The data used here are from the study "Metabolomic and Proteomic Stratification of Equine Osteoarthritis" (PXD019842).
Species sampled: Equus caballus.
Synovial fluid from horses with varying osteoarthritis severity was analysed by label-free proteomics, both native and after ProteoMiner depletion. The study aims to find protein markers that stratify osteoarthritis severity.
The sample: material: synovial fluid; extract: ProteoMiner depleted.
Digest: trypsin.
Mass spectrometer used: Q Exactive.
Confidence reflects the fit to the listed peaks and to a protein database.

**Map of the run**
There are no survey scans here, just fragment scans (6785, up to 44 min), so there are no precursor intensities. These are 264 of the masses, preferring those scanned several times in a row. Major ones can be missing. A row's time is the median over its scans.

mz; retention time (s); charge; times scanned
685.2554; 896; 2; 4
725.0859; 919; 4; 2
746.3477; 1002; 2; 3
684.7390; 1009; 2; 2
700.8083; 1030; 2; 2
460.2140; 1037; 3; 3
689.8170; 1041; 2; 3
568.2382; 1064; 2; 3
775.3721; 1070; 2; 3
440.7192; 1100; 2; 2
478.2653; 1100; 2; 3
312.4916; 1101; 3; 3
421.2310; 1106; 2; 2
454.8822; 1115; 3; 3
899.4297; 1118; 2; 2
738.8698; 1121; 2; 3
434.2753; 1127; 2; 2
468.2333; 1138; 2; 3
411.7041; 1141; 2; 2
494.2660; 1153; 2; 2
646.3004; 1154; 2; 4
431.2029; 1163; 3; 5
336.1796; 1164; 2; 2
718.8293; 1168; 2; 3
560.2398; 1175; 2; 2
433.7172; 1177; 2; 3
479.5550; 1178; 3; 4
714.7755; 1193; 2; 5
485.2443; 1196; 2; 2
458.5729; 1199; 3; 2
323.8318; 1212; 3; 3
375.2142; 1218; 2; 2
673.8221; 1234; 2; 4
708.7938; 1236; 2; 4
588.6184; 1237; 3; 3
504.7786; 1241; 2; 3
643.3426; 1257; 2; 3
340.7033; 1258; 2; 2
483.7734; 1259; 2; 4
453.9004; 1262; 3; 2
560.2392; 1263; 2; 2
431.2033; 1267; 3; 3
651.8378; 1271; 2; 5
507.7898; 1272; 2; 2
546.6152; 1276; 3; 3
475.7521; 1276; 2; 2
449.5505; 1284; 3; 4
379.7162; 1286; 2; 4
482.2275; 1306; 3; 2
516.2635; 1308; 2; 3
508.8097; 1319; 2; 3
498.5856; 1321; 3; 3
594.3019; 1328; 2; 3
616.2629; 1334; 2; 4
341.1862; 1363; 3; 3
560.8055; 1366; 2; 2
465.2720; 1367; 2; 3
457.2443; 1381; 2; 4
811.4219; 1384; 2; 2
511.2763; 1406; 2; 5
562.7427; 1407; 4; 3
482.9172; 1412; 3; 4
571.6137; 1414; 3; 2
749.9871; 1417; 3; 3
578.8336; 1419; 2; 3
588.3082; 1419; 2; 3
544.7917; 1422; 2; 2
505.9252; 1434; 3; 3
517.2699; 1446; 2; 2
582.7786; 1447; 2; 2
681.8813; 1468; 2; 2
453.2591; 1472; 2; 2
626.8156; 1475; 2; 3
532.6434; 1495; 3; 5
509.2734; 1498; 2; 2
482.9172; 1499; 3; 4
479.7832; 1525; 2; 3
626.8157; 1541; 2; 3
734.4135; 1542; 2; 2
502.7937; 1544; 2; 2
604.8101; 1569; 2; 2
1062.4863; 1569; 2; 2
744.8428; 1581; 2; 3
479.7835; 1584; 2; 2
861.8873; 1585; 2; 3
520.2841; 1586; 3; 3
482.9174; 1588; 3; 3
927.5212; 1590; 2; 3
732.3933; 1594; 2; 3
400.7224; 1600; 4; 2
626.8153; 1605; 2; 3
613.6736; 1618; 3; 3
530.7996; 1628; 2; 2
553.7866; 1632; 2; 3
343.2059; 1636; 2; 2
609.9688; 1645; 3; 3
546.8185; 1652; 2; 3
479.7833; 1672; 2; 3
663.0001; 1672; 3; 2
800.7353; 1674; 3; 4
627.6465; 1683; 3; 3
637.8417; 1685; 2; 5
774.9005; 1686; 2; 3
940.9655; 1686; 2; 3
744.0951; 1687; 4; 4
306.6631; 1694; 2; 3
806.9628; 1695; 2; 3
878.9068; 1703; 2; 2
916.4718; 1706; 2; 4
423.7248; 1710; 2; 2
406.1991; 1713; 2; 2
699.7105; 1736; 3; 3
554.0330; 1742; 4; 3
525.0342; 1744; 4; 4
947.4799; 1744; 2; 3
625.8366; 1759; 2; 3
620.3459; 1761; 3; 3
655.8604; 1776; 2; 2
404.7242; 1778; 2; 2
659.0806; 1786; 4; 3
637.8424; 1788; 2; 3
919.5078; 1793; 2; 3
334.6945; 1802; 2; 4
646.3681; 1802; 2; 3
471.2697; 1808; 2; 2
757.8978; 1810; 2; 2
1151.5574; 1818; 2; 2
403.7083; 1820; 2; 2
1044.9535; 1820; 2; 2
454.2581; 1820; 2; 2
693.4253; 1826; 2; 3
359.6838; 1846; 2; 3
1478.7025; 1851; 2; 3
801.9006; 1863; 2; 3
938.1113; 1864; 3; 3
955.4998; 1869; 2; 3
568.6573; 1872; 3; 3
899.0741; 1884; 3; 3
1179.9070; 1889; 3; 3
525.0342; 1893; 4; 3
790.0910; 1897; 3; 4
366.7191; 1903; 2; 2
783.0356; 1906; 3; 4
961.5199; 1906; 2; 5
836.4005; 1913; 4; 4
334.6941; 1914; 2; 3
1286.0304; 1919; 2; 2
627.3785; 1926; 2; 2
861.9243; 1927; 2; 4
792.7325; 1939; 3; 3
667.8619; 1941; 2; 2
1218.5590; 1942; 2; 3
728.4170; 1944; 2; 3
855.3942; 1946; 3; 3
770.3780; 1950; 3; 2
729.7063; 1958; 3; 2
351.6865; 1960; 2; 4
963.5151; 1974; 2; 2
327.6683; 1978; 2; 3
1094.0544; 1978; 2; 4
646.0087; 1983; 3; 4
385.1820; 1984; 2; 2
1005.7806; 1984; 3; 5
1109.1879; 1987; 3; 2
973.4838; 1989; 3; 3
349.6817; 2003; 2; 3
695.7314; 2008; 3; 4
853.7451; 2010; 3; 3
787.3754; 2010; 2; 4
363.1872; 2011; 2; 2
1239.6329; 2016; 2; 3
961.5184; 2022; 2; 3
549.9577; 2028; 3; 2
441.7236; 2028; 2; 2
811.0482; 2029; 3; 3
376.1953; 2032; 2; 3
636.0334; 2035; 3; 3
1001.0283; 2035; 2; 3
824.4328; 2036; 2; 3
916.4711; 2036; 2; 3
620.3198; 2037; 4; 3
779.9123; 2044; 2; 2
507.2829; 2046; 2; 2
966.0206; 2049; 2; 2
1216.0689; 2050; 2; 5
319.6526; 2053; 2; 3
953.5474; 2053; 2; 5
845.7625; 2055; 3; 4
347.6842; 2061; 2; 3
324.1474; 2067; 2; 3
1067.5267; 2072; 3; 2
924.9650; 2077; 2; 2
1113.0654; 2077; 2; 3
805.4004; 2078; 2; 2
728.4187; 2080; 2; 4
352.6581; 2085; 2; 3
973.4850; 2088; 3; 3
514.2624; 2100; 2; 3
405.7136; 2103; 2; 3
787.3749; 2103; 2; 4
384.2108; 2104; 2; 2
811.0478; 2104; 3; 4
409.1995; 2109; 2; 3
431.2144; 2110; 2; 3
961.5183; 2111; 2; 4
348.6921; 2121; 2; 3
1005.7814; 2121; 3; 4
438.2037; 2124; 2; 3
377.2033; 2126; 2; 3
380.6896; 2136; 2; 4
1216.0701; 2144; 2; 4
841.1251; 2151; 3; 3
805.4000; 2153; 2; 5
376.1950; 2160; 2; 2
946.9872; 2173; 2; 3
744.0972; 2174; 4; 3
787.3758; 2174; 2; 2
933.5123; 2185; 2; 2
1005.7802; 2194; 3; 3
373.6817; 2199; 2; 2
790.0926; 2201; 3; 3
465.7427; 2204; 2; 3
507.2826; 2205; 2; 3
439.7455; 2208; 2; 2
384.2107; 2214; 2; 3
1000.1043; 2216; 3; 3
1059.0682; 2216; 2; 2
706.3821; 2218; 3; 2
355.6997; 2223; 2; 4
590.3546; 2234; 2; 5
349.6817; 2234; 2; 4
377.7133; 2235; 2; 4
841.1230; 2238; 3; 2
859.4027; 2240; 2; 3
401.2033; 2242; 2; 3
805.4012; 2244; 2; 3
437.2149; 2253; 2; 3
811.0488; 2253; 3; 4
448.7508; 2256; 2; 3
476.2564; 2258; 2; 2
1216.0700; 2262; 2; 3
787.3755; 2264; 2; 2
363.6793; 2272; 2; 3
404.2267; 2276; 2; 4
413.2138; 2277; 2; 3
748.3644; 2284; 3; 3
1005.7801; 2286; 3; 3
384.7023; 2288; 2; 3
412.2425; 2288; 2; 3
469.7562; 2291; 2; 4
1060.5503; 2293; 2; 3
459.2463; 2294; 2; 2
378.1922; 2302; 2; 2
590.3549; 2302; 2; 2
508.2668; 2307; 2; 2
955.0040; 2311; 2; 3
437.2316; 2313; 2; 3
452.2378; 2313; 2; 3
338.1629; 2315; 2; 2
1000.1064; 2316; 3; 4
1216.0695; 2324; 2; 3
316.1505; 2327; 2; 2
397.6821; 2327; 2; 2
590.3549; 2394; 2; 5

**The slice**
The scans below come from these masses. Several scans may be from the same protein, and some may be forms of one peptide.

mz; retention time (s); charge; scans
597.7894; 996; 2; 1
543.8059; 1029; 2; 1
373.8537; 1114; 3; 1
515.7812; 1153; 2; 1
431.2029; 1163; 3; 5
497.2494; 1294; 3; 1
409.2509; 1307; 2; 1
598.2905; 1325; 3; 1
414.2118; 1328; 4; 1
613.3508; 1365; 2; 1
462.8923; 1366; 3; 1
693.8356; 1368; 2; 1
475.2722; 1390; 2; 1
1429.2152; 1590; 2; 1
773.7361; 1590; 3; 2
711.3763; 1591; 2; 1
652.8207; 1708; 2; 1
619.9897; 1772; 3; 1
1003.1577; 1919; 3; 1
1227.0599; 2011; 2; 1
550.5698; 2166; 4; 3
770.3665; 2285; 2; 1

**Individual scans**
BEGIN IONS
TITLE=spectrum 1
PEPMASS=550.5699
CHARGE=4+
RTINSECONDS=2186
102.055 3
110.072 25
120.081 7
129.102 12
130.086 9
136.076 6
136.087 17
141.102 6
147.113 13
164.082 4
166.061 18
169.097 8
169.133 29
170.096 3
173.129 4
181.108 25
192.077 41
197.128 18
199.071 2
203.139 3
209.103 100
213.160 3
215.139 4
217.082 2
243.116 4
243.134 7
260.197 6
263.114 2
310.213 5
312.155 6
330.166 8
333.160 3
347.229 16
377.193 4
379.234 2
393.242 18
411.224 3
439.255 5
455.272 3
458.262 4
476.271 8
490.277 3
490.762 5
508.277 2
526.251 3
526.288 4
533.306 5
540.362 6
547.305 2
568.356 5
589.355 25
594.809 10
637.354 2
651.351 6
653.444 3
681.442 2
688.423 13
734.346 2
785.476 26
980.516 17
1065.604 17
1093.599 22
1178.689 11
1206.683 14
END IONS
Peak labels: immonium E = 102.055, immonium H = 110.072, y1-H2O = 129.102, y1-NH3 = 130.086, int. PA-CO = 141.102, y1 = 147.113, int. PA = 169.097, int. PV-CO = 169.133, a2 = 181.108, int. PV = 197.128, int. ES-H2O = 199.071, b2 = 209.103, int. VL = 213.160, int. LE-CO = 215.139, int. ES = 217.082, int. LE = 243.134, y2 = 260.197, int. LPV = 310.213, int. LES-H2O = 312.155, int. LES = 330.166, y3 = 347.229, b4 = 377.193, y7²⁺ = 393.242, int. PALE = 411.224, int. PVLE = 439.255, int. LRQG = 455.272, y4-H2O = 458.262, y4 = 476.271, b5 = 490.277, int. PALED = 526.251, int. PVLES = 526.288, y5 = 589.355, b11²⁺ = 594.809, b12²⁺ = 651.351, y6 = 688.423, b7 = 734.346, y7 = 785.476
Candidate peptides:
1. AHPALEDLRQGLLPVLESLK: confident
From: Apolipoprotein A-I (APOA1, A0A9L0RR06)

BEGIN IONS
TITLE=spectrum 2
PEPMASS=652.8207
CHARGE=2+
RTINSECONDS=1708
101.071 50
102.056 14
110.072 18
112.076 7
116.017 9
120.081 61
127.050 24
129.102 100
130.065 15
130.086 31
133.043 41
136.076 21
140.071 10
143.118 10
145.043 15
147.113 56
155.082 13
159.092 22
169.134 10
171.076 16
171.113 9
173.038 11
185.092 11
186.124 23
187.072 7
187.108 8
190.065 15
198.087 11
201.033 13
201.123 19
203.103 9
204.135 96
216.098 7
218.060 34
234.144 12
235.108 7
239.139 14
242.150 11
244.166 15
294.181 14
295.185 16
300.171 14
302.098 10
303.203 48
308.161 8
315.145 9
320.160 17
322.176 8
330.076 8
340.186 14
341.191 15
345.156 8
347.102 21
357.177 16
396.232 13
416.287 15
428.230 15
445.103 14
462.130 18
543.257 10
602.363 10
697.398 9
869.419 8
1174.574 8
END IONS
Peak labels: immonium Q = 101.071, immonium E = 102.056, y1-H2O = 129.102, y1-NH3 = 130.086, a1 = 133.043, y1 = 147.113, immonium W = 159.092, y2-H2O = 186.124, y2-NH3 = 187.108, a2 = 190.065, y2 = 204.135, b2 = 218.060, int. GED = 302.098, y3 = 303.203, b3 = 347.102, int. DLQ = 357.177, y4 = 416.287, int. LQW = 428.230, b4 = 462.130, int. DLQW = 543.257, y5 = 602.363
Candidate peptides:
1. C(cam)GEDLQWLVGK: confident
From: Complement component C7 (C7, A0A9L0TLN0)

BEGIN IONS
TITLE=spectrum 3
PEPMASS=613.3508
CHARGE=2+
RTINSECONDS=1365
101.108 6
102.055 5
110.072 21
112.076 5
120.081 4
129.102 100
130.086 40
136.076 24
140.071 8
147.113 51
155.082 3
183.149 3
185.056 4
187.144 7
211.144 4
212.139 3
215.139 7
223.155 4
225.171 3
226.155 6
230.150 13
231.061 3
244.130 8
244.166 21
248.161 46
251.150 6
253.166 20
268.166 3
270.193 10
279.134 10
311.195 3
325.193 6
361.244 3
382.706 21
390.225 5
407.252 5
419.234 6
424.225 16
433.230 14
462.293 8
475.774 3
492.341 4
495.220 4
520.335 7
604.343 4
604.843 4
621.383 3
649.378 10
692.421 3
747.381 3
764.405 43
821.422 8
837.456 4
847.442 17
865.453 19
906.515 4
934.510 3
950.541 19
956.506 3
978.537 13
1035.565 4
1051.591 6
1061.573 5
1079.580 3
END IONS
Peak labels: immonium K = 101.108, immonium E = 102.055, immonium H = 110.072, y1-H2O = 129.102, y1-NH3 = 130.086, y1 = 147.113, int. TL-CO = 187.144, int. TL = 215.139, int. HL-CO = 223.155, y2-H2O = 230.150, y2 = 248.161, int. HL = 251.150, b2-NH3 = 253.166, b2 = 270.193, b5²⁺ = 325.193, y3 = 361.244, b6²⁺ = 382.706, b3-NH3 = 390.225, b3 = 407.252, b7-H2O²⁺ = 424.225, b7²⁺ = 433.230, y4 = 462.293, a4 = 492.341, int. HLED = 495.220, b4 = 520.335, precursor-H2O²⁺ = 604.343, precursor-H2O²⁺ iso1 = 604.843, a5 = 621.383, b5 = 649.378, b6-NH3 = 747.381, b6 = 764.405, a7 = 837.456, b7-H2O = 847.442, b7 = 865.453, a8 = 950.541, y8 = 956.506, b8 = 978.537, a9 = 1051.591, b9-H2O = 1061.573, b9 = 1079.580
Candidate peptides:
1. LRHLEDTLTK: confident
From: a variant or close relative of Serpin family A member 1 (SERPINA1, A0A5F5PRE7)

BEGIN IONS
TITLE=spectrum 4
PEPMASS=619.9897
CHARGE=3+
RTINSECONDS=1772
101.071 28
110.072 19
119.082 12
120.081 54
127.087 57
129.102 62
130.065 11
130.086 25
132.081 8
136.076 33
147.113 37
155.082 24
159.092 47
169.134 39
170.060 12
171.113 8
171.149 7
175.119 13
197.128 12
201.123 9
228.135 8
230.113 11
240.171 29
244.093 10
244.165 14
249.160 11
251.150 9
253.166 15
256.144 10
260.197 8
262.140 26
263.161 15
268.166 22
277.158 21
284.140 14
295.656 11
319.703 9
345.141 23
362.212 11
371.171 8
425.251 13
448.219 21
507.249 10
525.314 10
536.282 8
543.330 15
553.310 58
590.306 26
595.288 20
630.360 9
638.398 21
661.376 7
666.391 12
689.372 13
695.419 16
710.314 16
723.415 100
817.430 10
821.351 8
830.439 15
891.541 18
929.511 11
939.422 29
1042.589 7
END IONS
Peak labels: immonium Q = 101.071, immonium F = 120.081, y1-H2O = 129.102, y1-NH3 = 130.086, y1 = 147.113, immonium W = 159.092, y2 = 262.140, int. LGP = 268.166, b4²⁺ = 277.158, int. TQD = 345.141, b6²⁺ = 362.212, b3 = 425.251, y3 = 448.219, a4 = 525.314, b4-NH3 = 536.282, b4 = 553.310, y4 = 595.288, a5 = 638.398, b5 = 666.391, a6 = 695.419, y5 = 710.314, b6 = 723.415, y6-NH3 = 821.351, y7 = 939.422
Candidate peptides:
1. (+26)-LREQLGPVTQDFWDK: fairly confident
From: Apolipoprotein A-I (APOA1, A0A9L0RR06)

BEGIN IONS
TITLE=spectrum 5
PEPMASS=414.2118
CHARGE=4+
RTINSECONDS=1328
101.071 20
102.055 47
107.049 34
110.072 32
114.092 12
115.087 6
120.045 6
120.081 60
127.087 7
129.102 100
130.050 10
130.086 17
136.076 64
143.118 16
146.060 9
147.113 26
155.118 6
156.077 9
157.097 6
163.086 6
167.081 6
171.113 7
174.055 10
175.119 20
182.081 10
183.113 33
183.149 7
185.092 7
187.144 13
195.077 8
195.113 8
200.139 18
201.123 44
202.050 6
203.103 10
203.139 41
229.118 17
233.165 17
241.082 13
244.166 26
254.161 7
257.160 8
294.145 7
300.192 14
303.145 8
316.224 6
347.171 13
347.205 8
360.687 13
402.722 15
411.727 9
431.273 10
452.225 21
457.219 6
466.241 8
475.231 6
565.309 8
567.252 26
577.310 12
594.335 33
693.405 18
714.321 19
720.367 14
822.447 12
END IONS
Peak labels: immonium Q = 101.071, immonium E = 102.055, y1-H2O = 129.102, y1-NH3 = 130.086, immonium Y = 136.076, y1 = 147.113, y2-H2O = 257.160, b2 = 347.171, y5²⁺ = 347.205, y6-H2O²⁺ = 402.722, y6²⁺ = 411.727, y3 = 431.273, b3-H2O = 457.219, b3 = 475.231, y4-NH3 = 577.310, y4 = 594.335, y5 = 693.405, y6 = 822.447
Candidate peptides:
1. KW(diox)QEEVEVYRQK: fairly confident
From: Apolipoprotein A-I (APOA1, A0A9L0RR06)

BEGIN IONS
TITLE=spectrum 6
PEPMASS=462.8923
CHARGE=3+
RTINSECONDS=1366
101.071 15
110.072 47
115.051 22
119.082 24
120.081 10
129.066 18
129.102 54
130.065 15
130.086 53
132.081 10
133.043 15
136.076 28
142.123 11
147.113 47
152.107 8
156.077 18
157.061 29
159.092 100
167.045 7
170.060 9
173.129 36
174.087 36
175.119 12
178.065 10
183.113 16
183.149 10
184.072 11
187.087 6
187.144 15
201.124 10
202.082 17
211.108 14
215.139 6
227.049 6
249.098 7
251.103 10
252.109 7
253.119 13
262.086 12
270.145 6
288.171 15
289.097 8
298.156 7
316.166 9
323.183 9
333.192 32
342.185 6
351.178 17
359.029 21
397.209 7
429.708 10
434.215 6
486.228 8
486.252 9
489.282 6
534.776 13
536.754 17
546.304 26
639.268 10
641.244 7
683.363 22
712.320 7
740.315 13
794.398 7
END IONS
Peak labels: immonium Q = 101.071, immonium H = 110.072, int. GG = 115.051, y1-H2O = 129.102, y1-NH3 = 130.086, immonium C(cam) = 133.043, y1 = 147.113, immonium W = 159.092, int. SL-CO = 173.129, a2 = 174.087, int. SL-H2O = 183.113, b2-H2O = 184.072, int. LT-CO = 187.144, int. SL = 201.124, b2 = 202.082, int. LT = 215.139, int. HGG = 252.109, int. TC(cam) = 262.086, int. C(cam)Q = 289.097, y2-NH3 = 316.166, y2 = 333.192, y6²⁺ = 342.185, int. HGGV = 351.178, y8²⁺ = 486.228, y4 = 489.282, y9²⁺ = 536.754, y5 = 546.304, y6 = 683.363, y7-NH3 = 794.398
Candidate peptides:
1. NSLTC(cam)QHGGVWK: confident
From: Complement component 4 binding protein alpha (C4BPA, A0A3Q2HVB6)

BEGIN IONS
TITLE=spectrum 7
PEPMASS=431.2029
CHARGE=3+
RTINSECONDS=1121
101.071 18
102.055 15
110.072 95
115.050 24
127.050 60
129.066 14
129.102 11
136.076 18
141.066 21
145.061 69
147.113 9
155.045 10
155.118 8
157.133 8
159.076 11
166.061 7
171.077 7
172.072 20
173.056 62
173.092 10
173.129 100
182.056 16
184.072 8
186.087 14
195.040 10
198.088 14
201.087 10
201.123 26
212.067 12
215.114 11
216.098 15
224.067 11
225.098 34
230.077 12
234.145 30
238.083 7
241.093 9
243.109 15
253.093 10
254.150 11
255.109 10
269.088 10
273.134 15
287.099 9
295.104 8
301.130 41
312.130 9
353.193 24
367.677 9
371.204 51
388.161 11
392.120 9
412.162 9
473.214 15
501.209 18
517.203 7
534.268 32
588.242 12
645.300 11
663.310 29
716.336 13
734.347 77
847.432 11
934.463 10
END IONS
Peak labels: int. GA-CO = 101.071, immonium E = 102.055, immonium H = 110.072, int. GG = 115.050, int. GA = 129.066, y1-H2O = 129.102, immonium Y = 136.076, int. AS-H2O = 141.066, a2 = 145.061, y1 = 147.113, b2-H2O = 155.045, int. AS = 159.076, int. GGG = 172.072, b2 = 173.056, int. AE-CO = 173.092, int. SL-CO = 173.129, int. GGA = 186.087, int. GAS-H2O = 198.088, int. AE = 201.087, int. SL = 201.123, b3-H2O = 212.067, int. GAS = 216.098, int. HS = 225.098, b3 = 230.077, y2 = 234.145, int. GGGA = 243.109, b4-H2O = 269.088, int. YH-CO = 273.134, b4 = 287.099, int. YH = 301.130, y3-H2O = 353.193, y6²⁺ = 367.677, y3 = 371.204, int. YHS = 388.161, int. AEYH = 501.209, int. EYHS = 517.203, y4 = 534.268, y5-H2O = 645.300, y5 = 663.310, y6-H2O = 716.336, y6 = 734.347, y7 = 847.432, y8 = 934.463
Candidate peptides:
1. DGGGASLAEYHSK: confident
From: Apolipoprotein A-I (APOA1, A0A9L0RR06)

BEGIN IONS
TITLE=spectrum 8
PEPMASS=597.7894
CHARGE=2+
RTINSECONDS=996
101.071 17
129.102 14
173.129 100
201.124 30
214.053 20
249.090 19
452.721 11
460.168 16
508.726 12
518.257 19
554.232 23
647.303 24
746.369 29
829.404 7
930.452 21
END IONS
Peak labels: immonium Q = 101.071, y1-H2O = 129.102, a2 = 173.129, b2 = 201.124, int. TM(ox) = 249.090, y5 = 518.257, y6 = 647.303, y7 = 746.369, y8-CH4SO = 829.404, y9-CH4SO = 930.452
Candidate peptides:
1. TVTM(ox)VEGQGEK: fairly confident
From: Complement factor properdin (CFP, F6SP74)

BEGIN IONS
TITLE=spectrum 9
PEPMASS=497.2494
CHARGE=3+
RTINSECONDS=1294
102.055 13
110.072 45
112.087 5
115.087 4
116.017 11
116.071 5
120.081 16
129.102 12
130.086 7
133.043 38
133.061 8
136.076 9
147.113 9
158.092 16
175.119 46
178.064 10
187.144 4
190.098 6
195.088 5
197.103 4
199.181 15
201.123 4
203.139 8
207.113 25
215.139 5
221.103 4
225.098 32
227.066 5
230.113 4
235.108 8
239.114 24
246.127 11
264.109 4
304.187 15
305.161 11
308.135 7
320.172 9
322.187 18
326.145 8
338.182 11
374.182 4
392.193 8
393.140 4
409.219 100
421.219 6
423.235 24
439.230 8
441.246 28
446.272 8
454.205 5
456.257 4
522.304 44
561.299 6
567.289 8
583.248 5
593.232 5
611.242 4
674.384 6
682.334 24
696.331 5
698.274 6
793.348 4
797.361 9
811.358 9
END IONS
Peak labels: immonium E = 102.055, immonium H = 110.072, immonium R-NH3 = 112.087, immonium Y = 136.076, y1-NH3 = 158.092, y1 = 175.119, b2 = 230.113, y2-H2O = 320.172, y2 = 338.182, b6²⁺ = 374.182, b4 = 454.205
Candidate peptides:
1. QTHSRHYELYR: leaning
From: Septin 8 (SEPTIN8, A0A3Q2HEY8), if the peptide is right

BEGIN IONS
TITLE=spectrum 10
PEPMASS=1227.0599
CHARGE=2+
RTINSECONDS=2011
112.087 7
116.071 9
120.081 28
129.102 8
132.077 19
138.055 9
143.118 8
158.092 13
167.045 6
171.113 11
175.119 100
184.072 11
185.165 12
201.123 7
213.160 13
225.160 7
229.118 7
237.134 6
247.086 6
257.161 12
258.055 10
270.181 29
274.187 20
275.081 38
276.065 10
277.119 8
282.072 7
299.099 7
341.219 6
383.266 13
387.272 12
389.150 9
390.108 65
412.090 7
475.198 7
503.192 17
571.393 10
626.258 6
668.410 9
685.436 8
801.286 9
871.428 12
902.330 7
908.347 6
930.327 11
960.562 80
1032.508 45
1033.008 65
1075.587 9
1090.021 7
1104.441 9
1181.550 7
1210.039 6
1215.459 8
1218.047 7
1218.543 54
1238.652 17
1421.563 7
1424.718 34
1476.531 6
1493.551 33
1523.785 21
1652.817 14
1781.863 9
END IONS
Peak labels: nothing assigned
Candidate peptides: not identified

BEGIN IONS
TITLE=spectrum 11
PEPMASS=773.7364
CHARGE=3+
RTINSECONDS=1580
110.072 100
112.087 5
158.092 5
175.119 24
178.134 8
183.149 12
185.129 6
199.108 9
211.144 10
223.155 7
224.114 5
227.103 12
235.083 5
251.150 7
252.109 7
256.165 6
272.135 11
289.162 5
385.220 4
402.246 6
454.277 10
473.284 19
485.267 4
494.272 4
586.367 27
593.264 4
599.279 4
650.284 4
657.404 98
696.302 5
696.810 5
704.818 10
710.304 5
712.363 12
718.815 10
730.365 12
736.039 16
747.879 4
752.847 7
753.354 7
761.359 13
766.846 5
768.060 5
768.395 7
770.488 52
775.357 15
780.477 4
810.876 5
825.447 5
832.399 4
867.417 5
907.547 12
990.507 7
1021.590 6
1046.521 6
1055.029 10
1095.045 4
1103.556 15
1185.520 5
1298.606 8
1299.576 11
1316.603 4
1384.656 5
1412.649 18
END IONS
Peak labels: immonium H = 110.072, immonium R-NH3 = 112.087, y1-NH3 = 158.092, y1 = 175.119, a2 = 183.149, int. LA = 185.129, int. PE-CO = 199.108, b2 = 211.144, int. HL-CO = 223.155, int. NH-CO = 224.114, int. PE = 227.103, int. HL = 251.150, int. NH = 252.109, int. ALA = 256.165, y2-NH3 = 272.135, y2 = 289.162, y3-NH3 = 385.220, y3 = 402.246, y8²⁺ = 454.277, y4 = 473.284, y5 = 586.367, int. PESER = 599.279, y6 = 657.404, b6 = 712.363, y19³⁺ = 736.039, y13²⁺ = 747.879, b13-NH3²⁺ = 766.846, precursor-NH3³⁺ = 768.060, precursor-NH3³⁺ iso1 = 768.395, y7 = 770.488, b13²⁺ = 775.357, b7 = 825.447, b15²⁺ = 867.417, y8 = 907.547, y17²⁺ = 990.507, y9 = 1021.590, y18-NH3²⁺ = 1046.521, y18²⁺ = 1055.029, y19-NH3²⁺ = 1095.045, y19²⁺ = 1103.556, b11 = 1298.606, a12 = 1384.656, b12 = 1412.649
Candidate peptides:
1. LPESERLPC(cam)SENHLALALNR: confident
From: Albumin (ALB, P35747)

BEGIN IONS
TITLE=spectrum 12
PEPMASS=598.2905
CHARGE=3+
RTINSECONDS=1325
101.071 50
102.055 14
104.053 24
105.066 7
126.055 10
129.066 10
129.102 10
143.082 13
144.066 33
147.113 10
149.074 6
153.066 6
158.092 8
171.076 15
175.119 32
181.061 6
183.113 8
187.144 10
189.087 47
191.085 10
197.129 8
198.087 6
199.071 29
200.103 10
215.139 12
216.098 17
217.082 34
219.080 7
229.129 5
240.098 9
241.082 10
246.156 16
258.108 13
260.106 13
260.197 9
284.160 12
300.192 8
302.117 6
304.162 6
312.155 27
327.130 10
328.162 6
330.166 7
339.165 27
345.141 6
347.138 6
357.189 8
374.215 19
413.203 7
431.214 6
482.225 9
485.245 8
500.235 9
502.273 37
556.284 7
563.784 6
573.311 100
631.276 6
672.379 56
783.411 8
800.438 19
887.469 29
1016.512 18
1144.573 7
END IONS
Peak labels: immonium Q = 101.071, immonium E = 102.055, immonium M = 104.053, y1-NH3 = 158.092, y1 = 175.119, int. TL-CO = 187.144, a2 = 189.087, int. SM-CO = 191.085, int. TL-H2O = 197.129, int. SQ-H2O = 198.087, b2-H2O = 199.071, int. AQ = 200.103, int. TL = 215.139, int. SQ = 216.098, b2 = 217.082, int. SM = 219.080, y2-NH3 = 229.129, int. QE-H2O = 240.098, y2 = 246.156, int. QE = 258.108, int. MQ = 260.106, b3-H2O = 312.155, int. QES-H2O = 327.130, int. AQQ = 328.162, b3 = 330.166, int. QES = 345.141, int. SMQ = 347.138, y3-NH3 = 357.189, y3 = 374.215, b4-H2O = 413.203, b4 = 431.214, y4-NH3 = 485.245, b5-H2O = 500.235, y4 = 502.273, y5-NH3 = 556.284, y10-H2O²⁺ = 563.784, y5 = 573.311, b6-H2O = 631.276, y6 = 672.379, y7-NH3 = 783.411, y7 = 800.438, y8 = 887.469, y9 = 1016.512, y10 = 1144.573
Candidate peptides:
1. DTLTSMQESQVAQQAR: confident
From: Apolipoprotein C-III (APOC3, P0DN28)

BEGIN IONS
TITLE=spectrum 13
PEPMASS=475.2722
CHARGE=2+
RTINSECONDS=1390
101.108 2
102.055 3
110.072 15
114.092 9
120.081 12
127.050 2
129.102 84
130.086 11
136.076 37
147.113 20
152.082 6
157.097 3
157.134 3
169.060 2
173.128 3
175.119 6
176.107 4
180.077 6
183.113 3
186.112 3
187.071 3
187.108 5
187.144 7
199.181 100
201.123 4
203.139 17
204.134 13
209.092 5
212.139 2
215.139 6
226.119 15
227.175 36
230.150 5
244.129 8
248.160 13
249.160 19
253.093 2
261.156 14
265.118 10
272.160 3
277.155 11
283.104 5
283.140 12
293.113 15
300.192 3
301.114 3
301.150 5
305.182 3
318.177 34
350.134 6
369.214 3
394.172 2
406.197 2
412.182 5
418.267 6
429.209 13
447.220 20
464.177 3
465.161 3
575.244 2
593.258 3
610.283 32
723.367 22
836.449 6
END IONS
Peak labels: immonium K = 101.108, immonium E = 102.055, y1-H2O = 129.102, y1-NH3 = 130.086, immonium Y = 136.076, y1 = 147.113, int. EG-H2O = 169.060, int. EG = 187.071, a2 = 199.181, b2 = 227.175, y2-NH3 = 244.129, int. IY-CO = 249.160, y2 = 261.156, int. YE-CO = 265.118, int. IY = 277.155, int. EGN-H2O = 283.104, int. YE = 293.113, int. EGN = 301.114, y3-NH3 = 301.150, y3 = 318.177, int. YEG = 350.134, int. IYE = 406.197, y4-H2O = 429.209, y4 = 447.220, int. YEGN = 464.177, y5-NH3 = 593.258, y5 = 610.283, y6 = 723.367, y7 = 836.449
Candidate peptides:
1. LLIYEGNK: confident
From: a variant or close relative of Immmunoglobulin lambda light chain variable region (IGL, A0A0A1E981)

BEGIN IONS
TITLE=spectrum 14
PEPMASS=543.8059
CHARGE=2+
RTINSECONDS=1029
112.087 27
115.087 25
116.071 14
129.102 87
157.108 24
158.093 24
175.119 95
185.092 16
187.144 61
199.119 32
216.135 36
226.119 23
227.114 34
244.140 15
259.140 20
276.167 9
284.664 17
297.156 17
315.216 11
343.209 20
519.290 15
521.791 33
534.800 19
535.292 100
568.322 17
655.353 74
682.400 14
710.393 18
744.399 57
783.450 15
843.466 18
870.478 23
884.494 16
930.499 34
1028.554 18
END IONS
Peak labels: immonium R-NH3 = 112.087, y1-H2O = 157.108, y1-NH3 = 158.093, y1 = 175.119, int. PQ = 226.119, b2-NH3 = 227.114, b2 = 244.140, y2-NH3 = 259.140, y2 = 276.167, b5²⁺ = 284.664, int. PQA = 297.156, a3 = 315.216, b3 = 343.209, y5 = 519.290, precursor-H2O²⁺ = 534.800, precursor-NH3²⁺ = 535.292, b5 = 568.322, a7 = 682.400, b7 = 710.393, y7 = 744.399, y8 = 843.466, y9 = 930.499
Candidate peptides:
1. RSVPQAATTR: confident
From: Carboxypeptidase N catalytic chain (CPN1, F6WZA8)

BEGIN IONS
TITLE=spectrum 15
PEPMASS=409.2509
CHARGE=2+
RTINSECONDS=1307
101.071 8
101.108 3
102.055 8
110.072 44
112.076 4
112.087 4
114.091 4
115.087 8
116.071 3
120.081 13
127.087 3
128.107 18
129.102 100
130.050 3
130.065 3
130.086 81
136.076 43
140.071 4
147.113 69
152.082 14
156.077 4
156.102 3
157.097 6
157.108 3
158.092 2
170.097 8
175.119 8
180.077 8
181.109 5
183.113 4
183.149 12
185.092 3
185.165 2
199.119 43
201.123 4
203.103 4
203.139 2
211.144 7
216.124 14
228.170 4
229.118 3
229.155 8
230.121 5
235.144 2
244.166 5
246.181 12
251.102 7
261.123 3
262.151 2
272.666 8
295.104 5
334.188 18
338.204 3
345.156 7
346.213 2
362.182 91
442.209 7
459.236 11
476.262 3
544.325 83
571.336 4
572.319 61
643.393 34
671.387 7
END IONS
Peak labels: immonium K = 101.108, immonium H = 110.072, y1-H2O = 129.102, y1-NH3 = 130.086, y1 = 147.113, int. PI-CO = 183.149, int. PI = 211.144, y2-H2O = 228.170, y2-NH3 = 229.155, b4²⁺ = 230.121, y2 = 246.181, a3 = 334.188, b3 = 362.182, b4 = 459.236, a5 = 544.325, b5 = 572.319, a6 = 643.393, b6 = 671.387
Candidate peptides:
1. (+26)-HPTPIVK: fairly confident
From: Telomere repeats-binding bouquet formation protein 1 (TERB1, F6RBR8)

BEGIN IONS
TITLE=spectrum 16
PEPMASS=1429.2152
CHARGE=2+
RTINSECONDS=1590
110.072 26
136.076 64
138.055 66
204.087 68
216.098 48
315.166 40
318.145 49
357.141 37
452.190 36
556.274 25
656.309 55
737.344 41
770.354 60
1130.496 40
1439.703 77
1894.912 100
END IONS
Peak labels: immonium H = 110.072, immonium Y = 136.076, int. SQ = 216.098, int. SQV = 315.166, b3-H2O = 318.145, int. PSGD = 357.141, y6 = 656.309, b7 = 737.344, y7 = 770.354, y10 = 1130.496, y13 = 1439.703, y18 = 1894.912
Candidate peptides:
1. YTASSQVLLPSGDVPLVC(cam)TVNHSNGNK: tentative
From: Ig mu chain C region (IGHM, A0A9L0S925), if the peptide is right

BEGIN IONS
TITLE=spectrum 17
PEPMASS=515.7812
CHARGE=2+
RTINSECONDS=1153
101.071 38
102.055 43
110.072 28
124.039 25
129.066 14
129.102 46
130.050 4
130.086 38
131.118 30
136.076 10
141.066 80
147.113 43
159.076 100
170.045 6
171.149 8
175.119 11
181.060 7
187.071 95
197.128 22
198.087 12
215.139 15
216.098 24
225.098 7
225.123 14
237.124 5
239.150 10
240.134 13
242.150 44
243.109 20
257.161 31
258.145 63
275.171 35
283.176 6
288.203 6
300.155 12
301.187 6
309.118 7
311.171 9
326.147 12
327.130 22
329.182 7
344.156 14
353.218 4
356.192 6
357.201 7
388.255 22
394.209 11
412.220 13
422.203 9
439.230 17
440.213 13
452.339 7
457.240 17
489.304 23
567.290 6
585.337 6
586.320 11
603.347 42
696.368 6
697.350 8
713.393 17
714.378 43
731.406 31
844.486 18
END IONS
Peak labels: immonium Q = 101.071, immonium E = 102.055, y1-H2O = 129.102, y1-NH3 = 130.086, y1 = 147.113, a2 = 159.076, b2 = 187.071, int. TL-H2O = 197.128, int. NT-H2O = 198.087, int. TL = 215.139, int. NT = 216.098, int. IQ = 242.150, int. QN = 243.109, y2-H2O = 257.161, y2-NH3 = 258.145, y2 = 275.171, b3 = 300.155, int. NTL-H2O = 311.171, int. QNT-H2O = 326.147, int. NTL = 329.182, int. QNT = 344.156, int. IQN = 356.192, y6-H2O²⁺ = 357.201, y3 = 388.255, int. IQNT = 457.240, y4 = 489.304, y5-H2O = 585.337, y5-NH3 = 586.320, y5 = 603.347, y6-H2O = 713.393, y6-NH3 = 714.378, y6 = 731.406, y7 = 844.486
Candidate peptides:
1. GEIQNTLQK: confident
From: Kallikrein B1 (KLKB1, A0A9L0S4R5)

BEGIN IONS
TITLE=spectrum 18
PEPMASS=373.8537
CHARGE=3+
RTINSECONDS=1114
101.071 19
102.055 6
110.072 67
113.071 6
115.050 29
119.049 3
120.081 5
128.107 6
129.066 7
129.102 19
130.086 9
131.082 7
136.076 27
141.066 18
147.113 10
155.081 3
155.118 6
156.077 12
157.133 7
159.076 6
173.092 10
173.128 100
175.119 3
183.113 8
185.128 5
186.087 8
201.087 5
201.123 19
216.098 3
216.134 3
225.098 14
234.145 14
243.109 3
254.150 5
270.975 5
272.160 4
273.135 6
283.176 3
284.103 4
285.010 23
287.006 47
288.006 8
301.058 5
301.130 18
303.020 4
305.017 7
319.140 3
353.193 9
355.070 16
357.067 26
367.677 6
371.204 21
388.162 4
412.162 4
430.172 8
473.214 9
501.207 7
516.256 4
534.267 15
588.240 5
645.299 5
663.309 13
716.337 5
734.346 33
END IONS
Compared with scan 7, this peptide measures about 172.05 Da lighter. The peaks in common include scan 7's y1, y2, y3, y4, y5, y6 and y6²⁺. Shifted by that mass: scan 7's b4 to 115.050 (b2 here).
Peak labels: immonium E = 102.055, immonium H = 110.072, b2 = 115.050, y1-H2O = 129.102, y1-NH3 = 130.086, immonium Y = 136.076, y1 = 147.113, b3 = 186.087, int. GAS = 216.098, y2-H2O = 216.134, y2 = 234.145, int. ASL-H2O = 254.150, int. ASL = 272.160, y3-H2O = 353.193, y6²⁺ = 367.677, y3 = 371.204, int. YHS = 388.162, int. EYH-H2O = 412.162, int. EYH = 430.172, int. AEYH = 501.207, y4-H2O = 516.256, y4 = 534.267, y5-H2O = 645.299, y5 = 663.309, y6-H2O = 716.337, y6 = 734.346
Candidate peptides:
1. GGASLAEYHSK: confident
From: Apolipoprotein A-I (APOA1, A0A9L0RR06)

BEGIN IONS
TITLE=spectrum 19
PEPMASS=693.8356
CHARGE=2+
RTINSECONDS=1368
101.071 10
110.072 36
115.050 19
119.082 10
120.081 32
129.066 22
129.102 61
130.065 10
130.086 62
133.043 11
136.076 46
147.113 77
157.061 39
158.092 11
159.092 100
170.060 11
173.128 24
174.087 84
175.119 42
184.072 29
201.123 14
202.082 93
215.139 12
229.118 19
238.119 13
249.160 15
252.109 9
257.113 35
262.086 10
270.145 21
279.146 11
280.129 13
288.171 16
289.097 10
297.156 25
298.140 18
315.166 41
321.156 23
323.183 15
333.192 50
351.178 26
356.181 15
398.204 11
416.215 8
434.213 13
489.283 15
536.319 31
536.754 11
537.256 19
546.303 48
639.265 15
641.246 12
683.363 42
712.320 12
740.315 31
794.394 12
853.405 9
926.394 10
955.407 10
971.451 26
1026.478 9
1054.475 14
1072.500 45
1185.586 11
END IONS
Same neutral mass as scan 6, at another charge and at about the same time. Shared peaks include that scan's b2, y1, y2, y4, y5, y6 and y9²⁺.
Peak labels: immonium Q = 101.071, immonium H = 110.072, int. GG = 115.050, y1-H2O = 129.102, y1-NH3 = 130.086, immonium C(cam) = 133.043, y1 = 147.113, immonium W = 159.092, int. SL-CO = 173.128, a2 = 174.087, b2-H2O = 184.072, int. SL = 201.123, b2 = 202.082, int. LT = 215.139, int. HGG = 252.109, int. TC(cam) = 262.086, int. C(cam)Q = 289.097, b3-H2O = 297.156, b3-NH3 = 298.140, b3 = 315.166, y2 = 333.192, int. HGGV = 351.178, b4-H2O = 398.204, b4 = 416.215, y4 = 489.283, y9²⁺ = 536.754, y5 = 546.303, y6 = 683.363, y7-NH3 = 794.394, b9 = 955.407, y8 = 971.451, a10 = 1026.478, b10 = 1054.475, y9 = 1072.500, y10 = 1185.586
Candidate peptides:
1. NSLTC(cam)QHGGVWK: confident
From: Complement component 4 binding protein alpha (C4BPA, A0A3Q2HVB6)

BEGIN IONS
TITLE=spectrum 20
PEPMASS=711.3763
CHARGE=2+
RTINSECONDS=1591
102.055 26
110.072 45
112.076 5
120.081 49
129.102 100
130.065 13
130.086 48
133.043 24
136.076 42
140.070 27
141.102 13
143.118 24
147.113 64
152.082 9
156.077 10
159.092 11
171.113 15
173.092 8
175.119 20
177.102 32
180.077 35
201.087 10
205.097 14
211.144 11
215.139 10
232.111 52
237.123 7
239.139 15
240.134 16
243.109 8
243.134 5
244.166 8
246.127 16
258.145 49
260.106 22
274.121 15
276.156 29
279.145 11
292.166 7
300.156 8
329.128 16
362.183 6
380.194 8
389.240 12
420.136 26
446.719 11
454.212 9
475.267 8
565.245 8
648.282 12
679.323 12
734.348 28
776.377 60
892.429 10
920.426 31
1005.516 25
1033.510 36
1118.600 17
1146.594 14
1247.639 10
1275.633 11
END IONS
Peak labels: immonium E = 102.055, y1-H2O = 129.102, y1-NH3 = 130.086, immonium Y = 136.076, a2 = 143.118, y1 = 147.113, immonium W = 159.092, b2 = 171.113, y2-H2O = 258.145, y2 = 276.156, b3 = 300.156, y3 = 389.240, b6 = 734.348, a7 = 892.429, b7 = 920.426, a8 = 1005.516, b8 = 1033.510, a9 = 1118.600, b9 = 1146.594, a10 = 1247.639, b10 = 1275.633
Candidate peptides:
1. VAEYRDWILEK: confident
From: Kallikrein B1 (KLKB1, A0A9L0S4R5)

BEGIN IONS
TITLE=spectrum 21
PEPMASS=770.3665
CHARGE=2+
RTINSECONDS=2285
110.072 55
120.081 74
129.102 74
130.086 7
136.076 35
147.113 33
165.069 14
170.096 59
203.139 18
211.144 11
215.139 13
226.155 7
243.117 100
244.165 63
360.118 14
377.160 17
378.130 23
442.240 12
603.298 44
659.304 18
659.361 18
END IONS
Peak labels: nothing assigned
Candidate peptides: no peptide assigned

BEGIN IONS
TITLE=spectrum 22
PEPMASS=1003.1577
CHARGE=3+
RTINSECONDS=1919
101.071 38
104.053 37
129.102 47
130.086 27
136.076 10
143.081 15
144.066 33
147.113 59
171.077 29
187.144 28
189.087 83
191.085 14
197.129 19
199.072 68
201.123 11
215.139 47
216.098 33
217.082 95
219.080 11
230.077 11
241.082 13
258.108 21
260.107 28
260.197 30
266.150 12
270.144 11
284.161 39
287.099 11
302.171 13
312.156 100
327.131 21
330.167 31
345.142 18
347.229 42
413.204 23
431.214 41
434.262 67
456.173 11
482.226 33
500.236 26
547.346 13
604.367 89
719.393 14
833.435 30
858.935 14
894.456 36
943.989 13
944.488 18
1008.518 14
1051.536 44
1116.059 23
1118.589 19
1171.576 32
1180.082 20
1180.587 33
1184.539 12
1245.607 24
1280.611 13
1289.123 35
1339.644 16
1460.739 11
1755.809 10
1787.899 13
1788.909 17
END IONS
Compared with scan 12, this peptide measures about 1214.60 Da heavier. Recurring here: that scan's b2, b3 and b4. Moved by the same mass: that scan's y2 to 1460.739 (y13 here), y5 to 1787.899 (y16 here).
Peak labels: immonium Q = 101.071, immonium M = 104.053, y1-H2O = 129.102, y1-NH3 = 130.086, y1 = 147.113, int. TL-CO = 187.144, a2 = 189.087, int. SM-CO = 191.085, int. TL-H2O = 197.129, b2-H2O = 199.072, int. LS = 201.123, int. TL = 215.139, int. SQ = 216.098, b2 = 217.082, int. SM = 219.080, int. ND = 230.077, int. QE = 258.108, int. MQ = 260.107, y2 = 260.197, int. NDG = 287.099, a3 = 302.171, b3-H2O = 312.156, int. QES-H2O = 327.131, b3 = 330.167, int. QES = 345.142, y3 = 347.229, b4-H2O = 413.204, b4 = 431.214, y4 = 434.262, b5-H2O = 500.236, y5 = 547.346, y6 = 604.367, y7 = 719.393, y8 = 833.435, y15²⁺ = 858.935, y16²⁺ = 894.456, y17²⁺ = 943.989, y17²⁺ iso1 = 944.488, y19²⁺ = 1051.536, y20²⁺ = 1116.059, y10 = 1118.589, y21-NH3²⁺ = 1171.576, y21²⁺ = 1180.082, y21²⁺ iso1 = 1180.587, y22²⁺ = 1245.607, y23-NH3²⁺ = 1280.611, y23²⁺ = 1289.123, y24²⁺ = 1339.644, y13 = 1460.739, y16 = 1787.899, y16 iso1 = 1788.909
Candidate peptides:
1. DTLTSMQESQVAQQARDWVNDGLSSLK: confident
From: Apolipoprotein C-III (APOC3, P0DN28)

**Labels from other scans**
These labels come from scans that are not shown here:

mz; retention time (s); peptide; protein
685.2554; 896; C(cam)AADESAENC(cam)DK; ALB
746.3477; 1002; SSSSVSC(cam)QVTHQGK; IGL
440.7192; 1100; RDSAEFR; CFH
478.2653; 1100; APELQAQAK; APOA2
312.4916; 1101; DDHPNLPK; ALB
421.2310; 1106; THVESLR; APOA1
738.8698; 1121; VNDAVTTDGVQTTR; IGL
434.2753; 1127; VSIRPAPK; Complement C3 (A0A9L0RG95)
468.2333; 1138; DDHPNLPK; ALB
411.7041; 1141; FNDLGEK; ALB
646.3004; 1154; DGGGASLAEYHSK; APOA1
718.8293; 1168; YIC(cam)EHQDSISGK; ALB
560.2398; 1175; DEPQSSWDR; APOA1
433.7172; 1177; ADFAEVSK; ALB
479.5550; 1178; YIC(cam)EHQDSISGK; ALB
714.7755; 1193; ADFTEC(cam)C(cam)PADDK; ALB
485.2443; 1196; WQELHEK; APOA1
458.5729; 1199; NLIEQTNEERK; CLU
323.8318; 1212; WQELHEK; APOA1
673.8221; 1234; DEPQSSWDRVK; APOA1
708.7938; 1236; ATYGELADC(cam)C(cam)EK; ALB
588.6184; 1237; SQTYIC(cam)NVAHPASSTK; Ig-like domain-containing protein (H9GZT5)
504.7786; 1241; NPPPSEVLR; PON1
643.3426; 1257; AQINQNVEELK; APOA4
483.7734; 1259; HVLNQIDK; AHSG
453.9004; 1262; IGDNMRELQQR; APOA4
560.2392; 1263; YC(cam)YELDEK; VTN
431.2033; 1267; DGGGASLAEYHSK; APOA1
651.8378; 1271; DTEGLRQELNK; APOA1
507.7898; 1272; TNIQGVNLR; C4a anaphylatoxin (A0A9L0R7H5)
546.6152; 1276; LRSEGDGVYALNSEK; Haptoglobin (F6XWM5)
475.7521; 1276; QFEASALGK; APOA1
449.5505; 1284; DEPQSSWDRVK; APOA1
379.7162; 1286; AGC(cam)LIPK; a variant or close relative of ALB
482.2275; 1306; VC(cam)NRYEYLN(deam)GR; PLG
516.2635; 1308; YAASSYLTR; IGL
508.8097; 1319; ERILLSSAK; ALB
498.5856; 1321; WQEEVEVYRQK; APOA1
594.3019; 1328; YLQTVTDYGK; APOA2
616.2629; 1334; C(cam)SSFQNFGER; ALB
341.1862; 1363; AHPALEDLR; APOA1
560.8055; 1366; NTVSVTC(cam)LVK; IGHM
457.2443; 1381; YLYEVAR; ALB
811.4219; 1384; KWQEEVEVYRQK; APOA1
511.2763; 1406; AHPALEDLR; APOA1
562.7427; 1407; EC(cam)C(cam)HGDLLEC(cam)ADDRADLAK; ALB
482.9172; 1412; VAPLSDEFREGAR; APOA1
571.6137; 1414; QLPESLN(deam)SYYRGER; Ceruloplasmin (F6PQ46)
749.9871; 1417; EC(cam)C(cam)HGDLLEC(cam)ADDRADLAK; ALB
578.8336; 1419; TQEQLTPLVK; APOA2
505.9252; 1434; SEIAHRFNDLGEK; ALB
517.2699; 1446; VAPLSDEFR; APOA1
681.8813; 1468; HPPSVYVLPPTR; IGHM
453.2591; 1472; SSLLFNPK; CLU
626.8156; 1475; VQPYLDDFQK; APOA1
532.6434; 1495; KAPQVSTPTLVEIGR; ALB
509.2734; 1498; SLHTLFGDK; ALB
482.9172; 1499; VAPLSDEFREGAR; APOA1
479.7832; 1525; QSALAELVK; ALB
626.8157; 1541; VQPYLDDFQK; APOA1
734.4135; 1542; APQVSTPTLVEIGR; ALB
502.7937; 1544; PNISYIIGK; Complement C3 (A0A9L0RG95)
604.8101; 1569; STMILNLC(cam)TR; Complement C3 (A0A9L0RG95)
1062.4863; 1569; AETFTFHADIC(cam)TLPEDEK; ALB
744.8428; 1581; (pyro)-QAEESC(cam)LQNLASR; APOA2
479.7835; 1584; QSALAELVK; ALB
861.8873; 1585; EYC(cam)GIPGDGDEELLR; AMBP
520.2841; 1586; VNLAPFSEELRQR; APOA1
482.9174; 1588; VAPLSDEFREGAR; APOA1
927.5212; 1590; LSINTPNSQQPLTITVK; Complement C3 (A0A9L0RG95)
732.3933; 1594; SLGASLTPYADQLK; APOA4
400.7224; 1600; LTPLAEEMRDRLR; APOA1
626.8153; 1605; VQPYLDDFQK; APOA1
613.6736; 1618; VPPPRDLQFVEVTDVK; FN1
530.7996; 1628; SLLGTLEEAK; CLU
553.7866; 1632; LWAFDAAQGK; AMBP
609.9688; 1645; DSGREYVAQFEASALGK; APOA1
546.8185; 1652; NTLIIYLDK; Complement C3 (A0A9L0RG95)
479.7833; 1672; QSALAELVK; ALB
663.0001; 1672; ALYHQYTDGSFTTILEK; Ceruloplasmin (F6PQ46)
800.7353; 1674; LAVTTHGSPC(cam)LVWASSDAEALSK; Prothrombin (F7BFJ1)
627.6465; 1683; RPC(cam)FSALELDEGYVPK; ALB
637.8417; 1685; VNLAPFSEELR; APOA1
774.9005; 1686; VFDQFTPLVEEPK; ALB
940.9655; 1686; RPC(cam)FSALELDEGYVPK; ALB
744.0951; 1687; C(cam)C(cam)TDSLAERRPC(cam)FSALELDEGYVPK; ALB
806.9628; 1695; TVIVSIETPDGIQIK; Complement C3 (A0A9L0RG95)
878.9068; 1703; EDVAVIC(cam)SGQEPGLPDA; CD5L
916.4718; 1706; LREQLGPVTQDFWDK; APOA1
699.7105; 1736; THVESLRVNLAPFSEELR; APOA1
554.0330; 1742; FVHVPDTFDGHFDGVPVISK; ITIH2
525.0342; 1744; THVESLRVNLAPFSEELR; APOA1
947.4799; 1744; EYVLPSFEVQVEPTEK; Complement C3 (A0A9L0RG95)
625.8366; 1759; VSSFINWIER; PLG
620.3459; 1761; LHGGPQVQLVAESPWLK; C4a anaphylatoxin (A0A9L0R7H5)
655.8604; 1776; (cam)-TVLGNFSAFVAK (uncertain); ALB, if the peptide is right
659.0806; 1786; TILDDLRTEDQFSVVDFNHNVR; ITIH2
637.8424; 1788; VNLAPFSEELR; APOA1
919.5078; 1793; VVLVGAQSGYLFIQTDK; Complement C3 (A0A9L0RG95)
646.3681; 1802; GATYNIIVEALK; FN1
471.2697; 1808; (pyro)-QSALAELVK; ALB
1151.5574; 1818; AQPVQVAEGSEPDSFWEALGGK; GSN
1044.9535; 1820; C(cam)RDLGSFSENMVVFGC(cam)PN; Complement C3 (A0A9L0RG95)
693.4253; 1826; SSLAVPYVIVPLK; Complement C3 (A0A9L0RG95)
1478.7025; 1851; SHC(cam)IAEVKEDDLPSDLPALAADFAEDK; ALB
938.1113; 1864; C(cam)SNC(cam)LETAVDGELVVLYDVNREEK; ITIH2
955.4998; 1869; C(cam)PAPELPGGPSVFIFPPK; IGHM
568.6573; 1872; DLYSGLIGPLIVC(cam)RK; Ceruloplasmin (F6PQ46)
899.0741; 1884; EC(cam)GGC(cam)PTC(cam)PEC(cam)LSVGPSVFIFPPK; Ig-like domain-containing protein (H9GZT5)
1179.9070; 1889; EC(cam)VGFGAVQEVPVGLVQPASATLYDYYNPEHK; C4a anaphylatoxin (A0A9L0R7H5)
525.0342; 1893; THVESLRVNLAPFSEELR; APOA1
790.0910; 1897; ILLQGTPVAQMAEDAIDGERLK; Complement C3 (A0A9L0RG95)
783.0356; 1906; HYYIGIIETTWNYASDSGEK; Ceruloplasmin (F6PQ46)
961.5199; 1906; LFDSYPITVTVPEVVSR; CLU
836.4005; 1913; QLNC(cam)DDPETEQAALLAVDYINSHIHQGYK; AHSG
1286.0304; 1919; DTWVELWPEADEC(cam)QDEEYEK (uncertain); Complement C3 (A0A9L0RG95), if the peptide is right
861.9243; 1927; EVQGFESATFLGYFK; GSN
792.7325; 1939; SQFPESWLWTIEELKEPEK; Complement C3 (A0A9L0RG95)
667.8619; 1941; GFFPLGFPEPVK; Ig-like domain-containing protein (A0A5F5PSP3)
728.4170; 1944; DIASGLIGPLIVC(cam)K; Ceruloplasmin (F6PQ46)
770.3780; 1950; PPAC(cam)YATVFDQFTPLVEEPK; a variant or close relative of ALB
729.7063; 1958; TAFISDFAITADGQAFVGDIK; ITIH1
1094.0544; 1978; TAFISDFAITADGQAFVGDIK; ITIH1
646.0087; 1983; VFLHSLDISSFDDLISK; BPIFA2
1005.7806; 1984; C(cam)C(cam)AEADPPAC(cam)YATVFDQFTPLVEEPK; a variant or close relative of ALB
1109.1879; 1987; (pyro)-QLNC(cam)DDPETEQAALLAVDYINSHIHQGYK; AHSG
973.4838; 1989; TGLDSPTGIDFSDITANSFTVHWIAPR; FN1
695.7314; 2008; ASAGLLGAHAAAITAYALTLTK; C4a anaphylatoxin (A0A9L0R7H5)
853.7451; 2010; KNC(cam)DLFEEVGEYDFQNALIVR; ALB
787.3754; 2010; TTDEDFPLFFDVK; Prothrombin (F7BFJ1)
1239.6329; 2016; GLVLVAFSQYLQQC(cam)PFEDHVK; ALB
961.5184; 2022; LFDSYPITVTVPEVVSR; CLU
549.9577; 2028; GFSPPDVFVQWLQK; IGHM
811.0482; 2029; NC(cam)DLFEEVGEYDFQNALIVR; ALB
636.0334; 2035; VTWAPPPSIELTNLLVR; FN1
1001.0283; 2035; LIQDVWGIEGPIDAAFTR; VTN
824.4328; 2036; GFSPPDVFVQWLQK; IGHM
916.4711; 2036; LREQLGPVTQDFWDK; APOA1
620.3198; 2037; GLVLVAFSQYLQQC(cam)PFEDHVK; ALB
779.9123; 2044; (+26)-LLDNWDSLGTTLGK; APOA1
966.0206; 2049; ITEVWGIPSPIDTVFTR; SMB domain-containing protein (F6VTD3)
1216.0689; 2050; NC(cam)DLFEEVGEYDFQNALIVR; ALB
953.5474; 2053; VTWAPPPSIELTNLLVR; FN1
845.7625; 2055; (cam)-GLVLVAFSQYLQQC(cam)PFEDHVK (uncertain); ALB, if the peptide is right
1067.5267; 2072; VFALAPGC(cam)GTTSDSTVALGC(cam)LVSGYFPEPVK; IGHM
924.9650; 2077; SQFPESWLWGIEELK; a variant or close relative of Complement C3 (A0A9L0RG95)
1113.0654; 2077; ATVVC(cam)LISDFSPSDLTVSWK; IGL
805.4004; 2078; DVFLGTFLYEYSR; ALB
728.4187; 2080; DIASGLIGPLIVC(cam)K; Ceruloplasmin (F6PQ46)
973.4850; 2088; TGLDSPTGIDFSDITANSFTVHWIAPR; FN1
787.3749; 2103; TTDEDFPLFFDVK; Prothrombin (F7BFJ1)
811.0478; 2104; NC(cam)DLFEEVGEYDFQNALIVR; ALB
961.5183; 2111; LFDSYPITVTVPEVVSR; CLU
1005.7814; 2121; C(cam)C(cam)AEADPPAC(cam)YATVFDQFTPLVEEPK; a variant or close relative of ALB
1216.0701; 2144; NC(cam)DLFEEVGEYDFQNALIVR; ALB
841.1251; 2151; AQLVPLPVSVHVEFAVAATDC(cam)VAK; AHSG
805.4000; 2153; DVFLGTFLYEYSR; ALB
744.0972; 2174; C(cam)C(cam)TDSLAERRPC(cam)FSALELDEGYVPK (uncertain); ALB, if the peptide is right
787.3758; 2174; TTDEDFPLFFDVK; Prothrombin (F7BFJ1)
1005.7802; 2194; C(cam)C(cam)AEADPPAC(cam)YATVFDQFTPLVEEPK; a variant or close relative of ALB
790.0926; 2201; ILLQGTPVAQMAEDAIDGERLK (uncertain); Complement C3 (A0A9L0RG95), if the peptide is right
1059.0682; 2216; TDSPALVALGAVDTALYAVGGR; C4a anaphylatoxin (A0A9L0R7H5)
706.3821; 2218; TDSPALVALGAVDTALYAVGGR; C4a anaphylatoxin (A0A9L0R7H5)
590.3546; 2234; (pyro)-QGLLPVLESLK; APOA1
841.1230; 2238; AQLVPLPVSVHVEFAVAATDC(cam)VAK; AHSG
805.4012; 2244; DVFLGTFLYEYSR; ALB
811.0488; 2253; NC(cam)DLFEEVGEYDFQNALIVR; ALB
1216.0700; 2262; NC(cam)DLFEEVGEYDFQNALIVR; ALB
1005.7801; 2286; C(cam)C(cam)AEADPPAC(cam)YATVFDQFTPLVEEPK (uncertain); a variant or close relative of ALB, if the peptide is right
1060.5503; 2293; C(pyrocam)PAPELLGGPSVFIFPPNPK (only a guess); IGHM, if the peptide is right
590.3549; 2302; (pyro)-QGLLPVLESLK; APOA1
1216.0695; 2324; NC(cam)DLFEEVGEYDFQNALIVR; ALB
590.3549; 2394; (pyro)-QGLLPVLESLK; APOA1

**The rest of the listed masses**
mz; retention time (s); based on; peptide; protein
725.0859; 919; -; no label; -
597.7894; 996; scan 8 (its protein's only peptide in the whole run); TVTM(ox)VEGQGEK; CFP (rests on one peptide)
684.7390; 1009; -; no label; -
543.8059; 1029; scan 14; RSVPQAATTR; CPN1
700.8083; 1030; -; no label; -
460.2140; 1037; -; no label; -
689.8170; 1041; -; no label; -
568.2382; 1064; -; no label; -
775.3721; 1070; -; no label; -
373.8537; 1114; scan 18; GGASLAEYHSK; APOA1
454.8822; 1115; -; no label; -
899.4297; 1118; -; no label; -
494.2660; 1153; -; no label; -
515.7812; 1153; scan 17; GEIQNTLQK; KLKB1
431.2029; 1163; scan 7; DGGGASLAEYHSK; APOA1
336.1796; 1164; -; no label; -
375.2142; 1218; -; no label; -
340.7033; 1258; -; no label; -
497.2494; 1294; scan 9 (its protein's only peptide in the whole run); QTHSRHYELYR (uncertain); SEPTIN8, if the peptide is right (rests on one peptide)
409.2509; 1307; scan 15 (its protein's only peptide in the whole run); (+26)-HPTPIVK; TERB1 (rests on one peptide)
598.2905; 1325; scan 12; DTLTSMQESQVAQQAR; APOC3
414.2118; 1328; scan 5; KW(diox)QEEVEVYRQK; APOA1
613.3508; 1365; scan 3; LRHLEDTLTK; a variant or close relative of SERPINA1
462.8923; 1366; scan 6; NSLTC(cam)QHGGVWK; C4BPA
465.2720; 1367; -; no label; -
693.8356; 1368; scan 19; NSLTC(cam)QHGGVWK; C4BPA
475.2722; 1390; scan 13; LLIYEGNK; a variant or close relative of IGL
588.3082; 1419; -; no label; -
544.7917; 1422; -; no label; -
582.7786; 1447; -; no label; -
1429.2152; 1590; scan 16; YTASSQVLLPSGDVPLVC(cam)TVNHSNGNK (uncertain); IGHM, if the peptide is right
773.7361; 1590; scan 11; LPESERLPC(cam)SENHLALALNR; ALB
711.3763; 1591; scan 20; VAEYRDWILEK; KLKB1
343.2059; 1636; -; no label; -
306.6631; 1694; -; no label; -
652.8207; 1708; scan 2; C(cam)GEDLQWLVGK; Complement component C7 (A0A9L0TLN0)
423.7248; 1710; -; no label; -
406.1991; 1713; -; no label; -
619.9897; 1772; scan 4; (+26)-LREQLGPVTQDFWDK; APOA1
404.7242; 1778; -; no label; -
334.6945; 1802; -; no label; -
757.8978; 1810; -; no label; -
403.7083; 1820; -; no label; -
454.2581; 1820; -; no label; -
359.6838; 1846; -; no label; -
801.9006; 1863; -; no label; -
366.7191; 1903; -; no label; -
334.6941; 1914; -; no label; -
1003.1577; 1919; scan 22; DTLTSMQESQVAQQARDWVNDGLSSLK; APOC3
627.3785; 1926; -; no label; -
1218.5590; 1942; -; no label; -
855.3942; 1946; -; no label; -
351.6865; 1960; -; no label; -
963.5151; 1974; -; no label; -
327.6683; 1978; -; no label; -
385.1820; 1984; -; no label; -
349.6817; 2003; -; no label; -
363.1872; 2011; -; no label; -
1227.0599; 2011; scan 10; no label; -
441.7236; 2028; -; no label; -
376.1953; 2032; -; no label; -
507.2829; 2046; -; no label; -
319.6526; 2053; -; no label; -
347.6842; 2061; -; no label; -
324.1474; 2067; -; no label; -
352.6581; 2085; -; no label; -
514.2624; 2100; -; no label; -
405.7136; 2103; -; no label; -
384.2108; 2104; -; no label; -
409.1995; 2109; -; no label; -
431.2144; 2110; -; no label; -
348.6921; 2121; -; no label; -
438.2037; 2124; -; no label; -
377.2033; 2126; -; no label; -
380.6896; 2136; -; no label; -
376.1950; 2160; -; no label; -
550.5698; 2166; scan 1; AHPALEDLRQGLLPVLESLK; APOA1
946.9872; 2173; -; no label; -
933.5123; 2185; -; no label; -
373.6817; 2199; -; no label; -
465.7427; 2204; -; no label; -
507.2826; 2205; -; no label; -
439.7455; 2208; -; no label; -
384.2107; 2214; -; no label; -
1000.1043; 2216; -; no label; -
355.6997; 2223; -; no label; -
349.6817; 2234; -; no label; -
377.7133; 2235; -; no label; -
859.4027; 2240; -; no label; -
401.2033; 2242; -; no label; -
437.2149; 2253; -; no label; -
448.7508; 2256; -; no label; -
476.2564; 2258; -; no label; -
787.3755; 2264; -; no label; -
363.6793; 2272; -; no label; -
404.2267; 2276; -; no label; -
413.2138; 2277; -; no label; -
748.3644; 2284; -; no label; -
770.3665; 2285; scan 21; no label; -
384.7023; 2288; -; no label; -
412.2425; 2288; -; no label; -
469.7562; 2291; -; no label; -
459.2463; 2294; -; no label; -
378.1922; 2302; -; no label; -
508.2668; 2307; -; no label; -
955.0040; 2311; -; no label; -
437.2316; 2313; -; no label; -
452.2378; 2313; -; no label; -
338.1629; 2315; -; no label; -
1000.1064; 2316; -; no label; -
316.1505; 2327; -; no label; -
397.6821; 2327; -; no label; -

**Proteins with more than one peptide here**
- Scans 1, 4, 5, 7 and 18: 5 peptides of Apolipoprotein A-I (APOA1, A0A9L0RR06). These scans cover residues 83-97, 130-141, 191-203 and 215-234 of its 251 residues.
- Scans 12 and 22: 2 peptides of Apolipoprotein C-III (APOC3, P0DN28). These scans cover residues 43-69 of its 97 residues.
- Scans 17 and 20: 2 peptides of Kallikrein B1 (KLKB1, A0A9L0S4R5). These scans cover residues 529-537 and 614-624 of its 637 residues.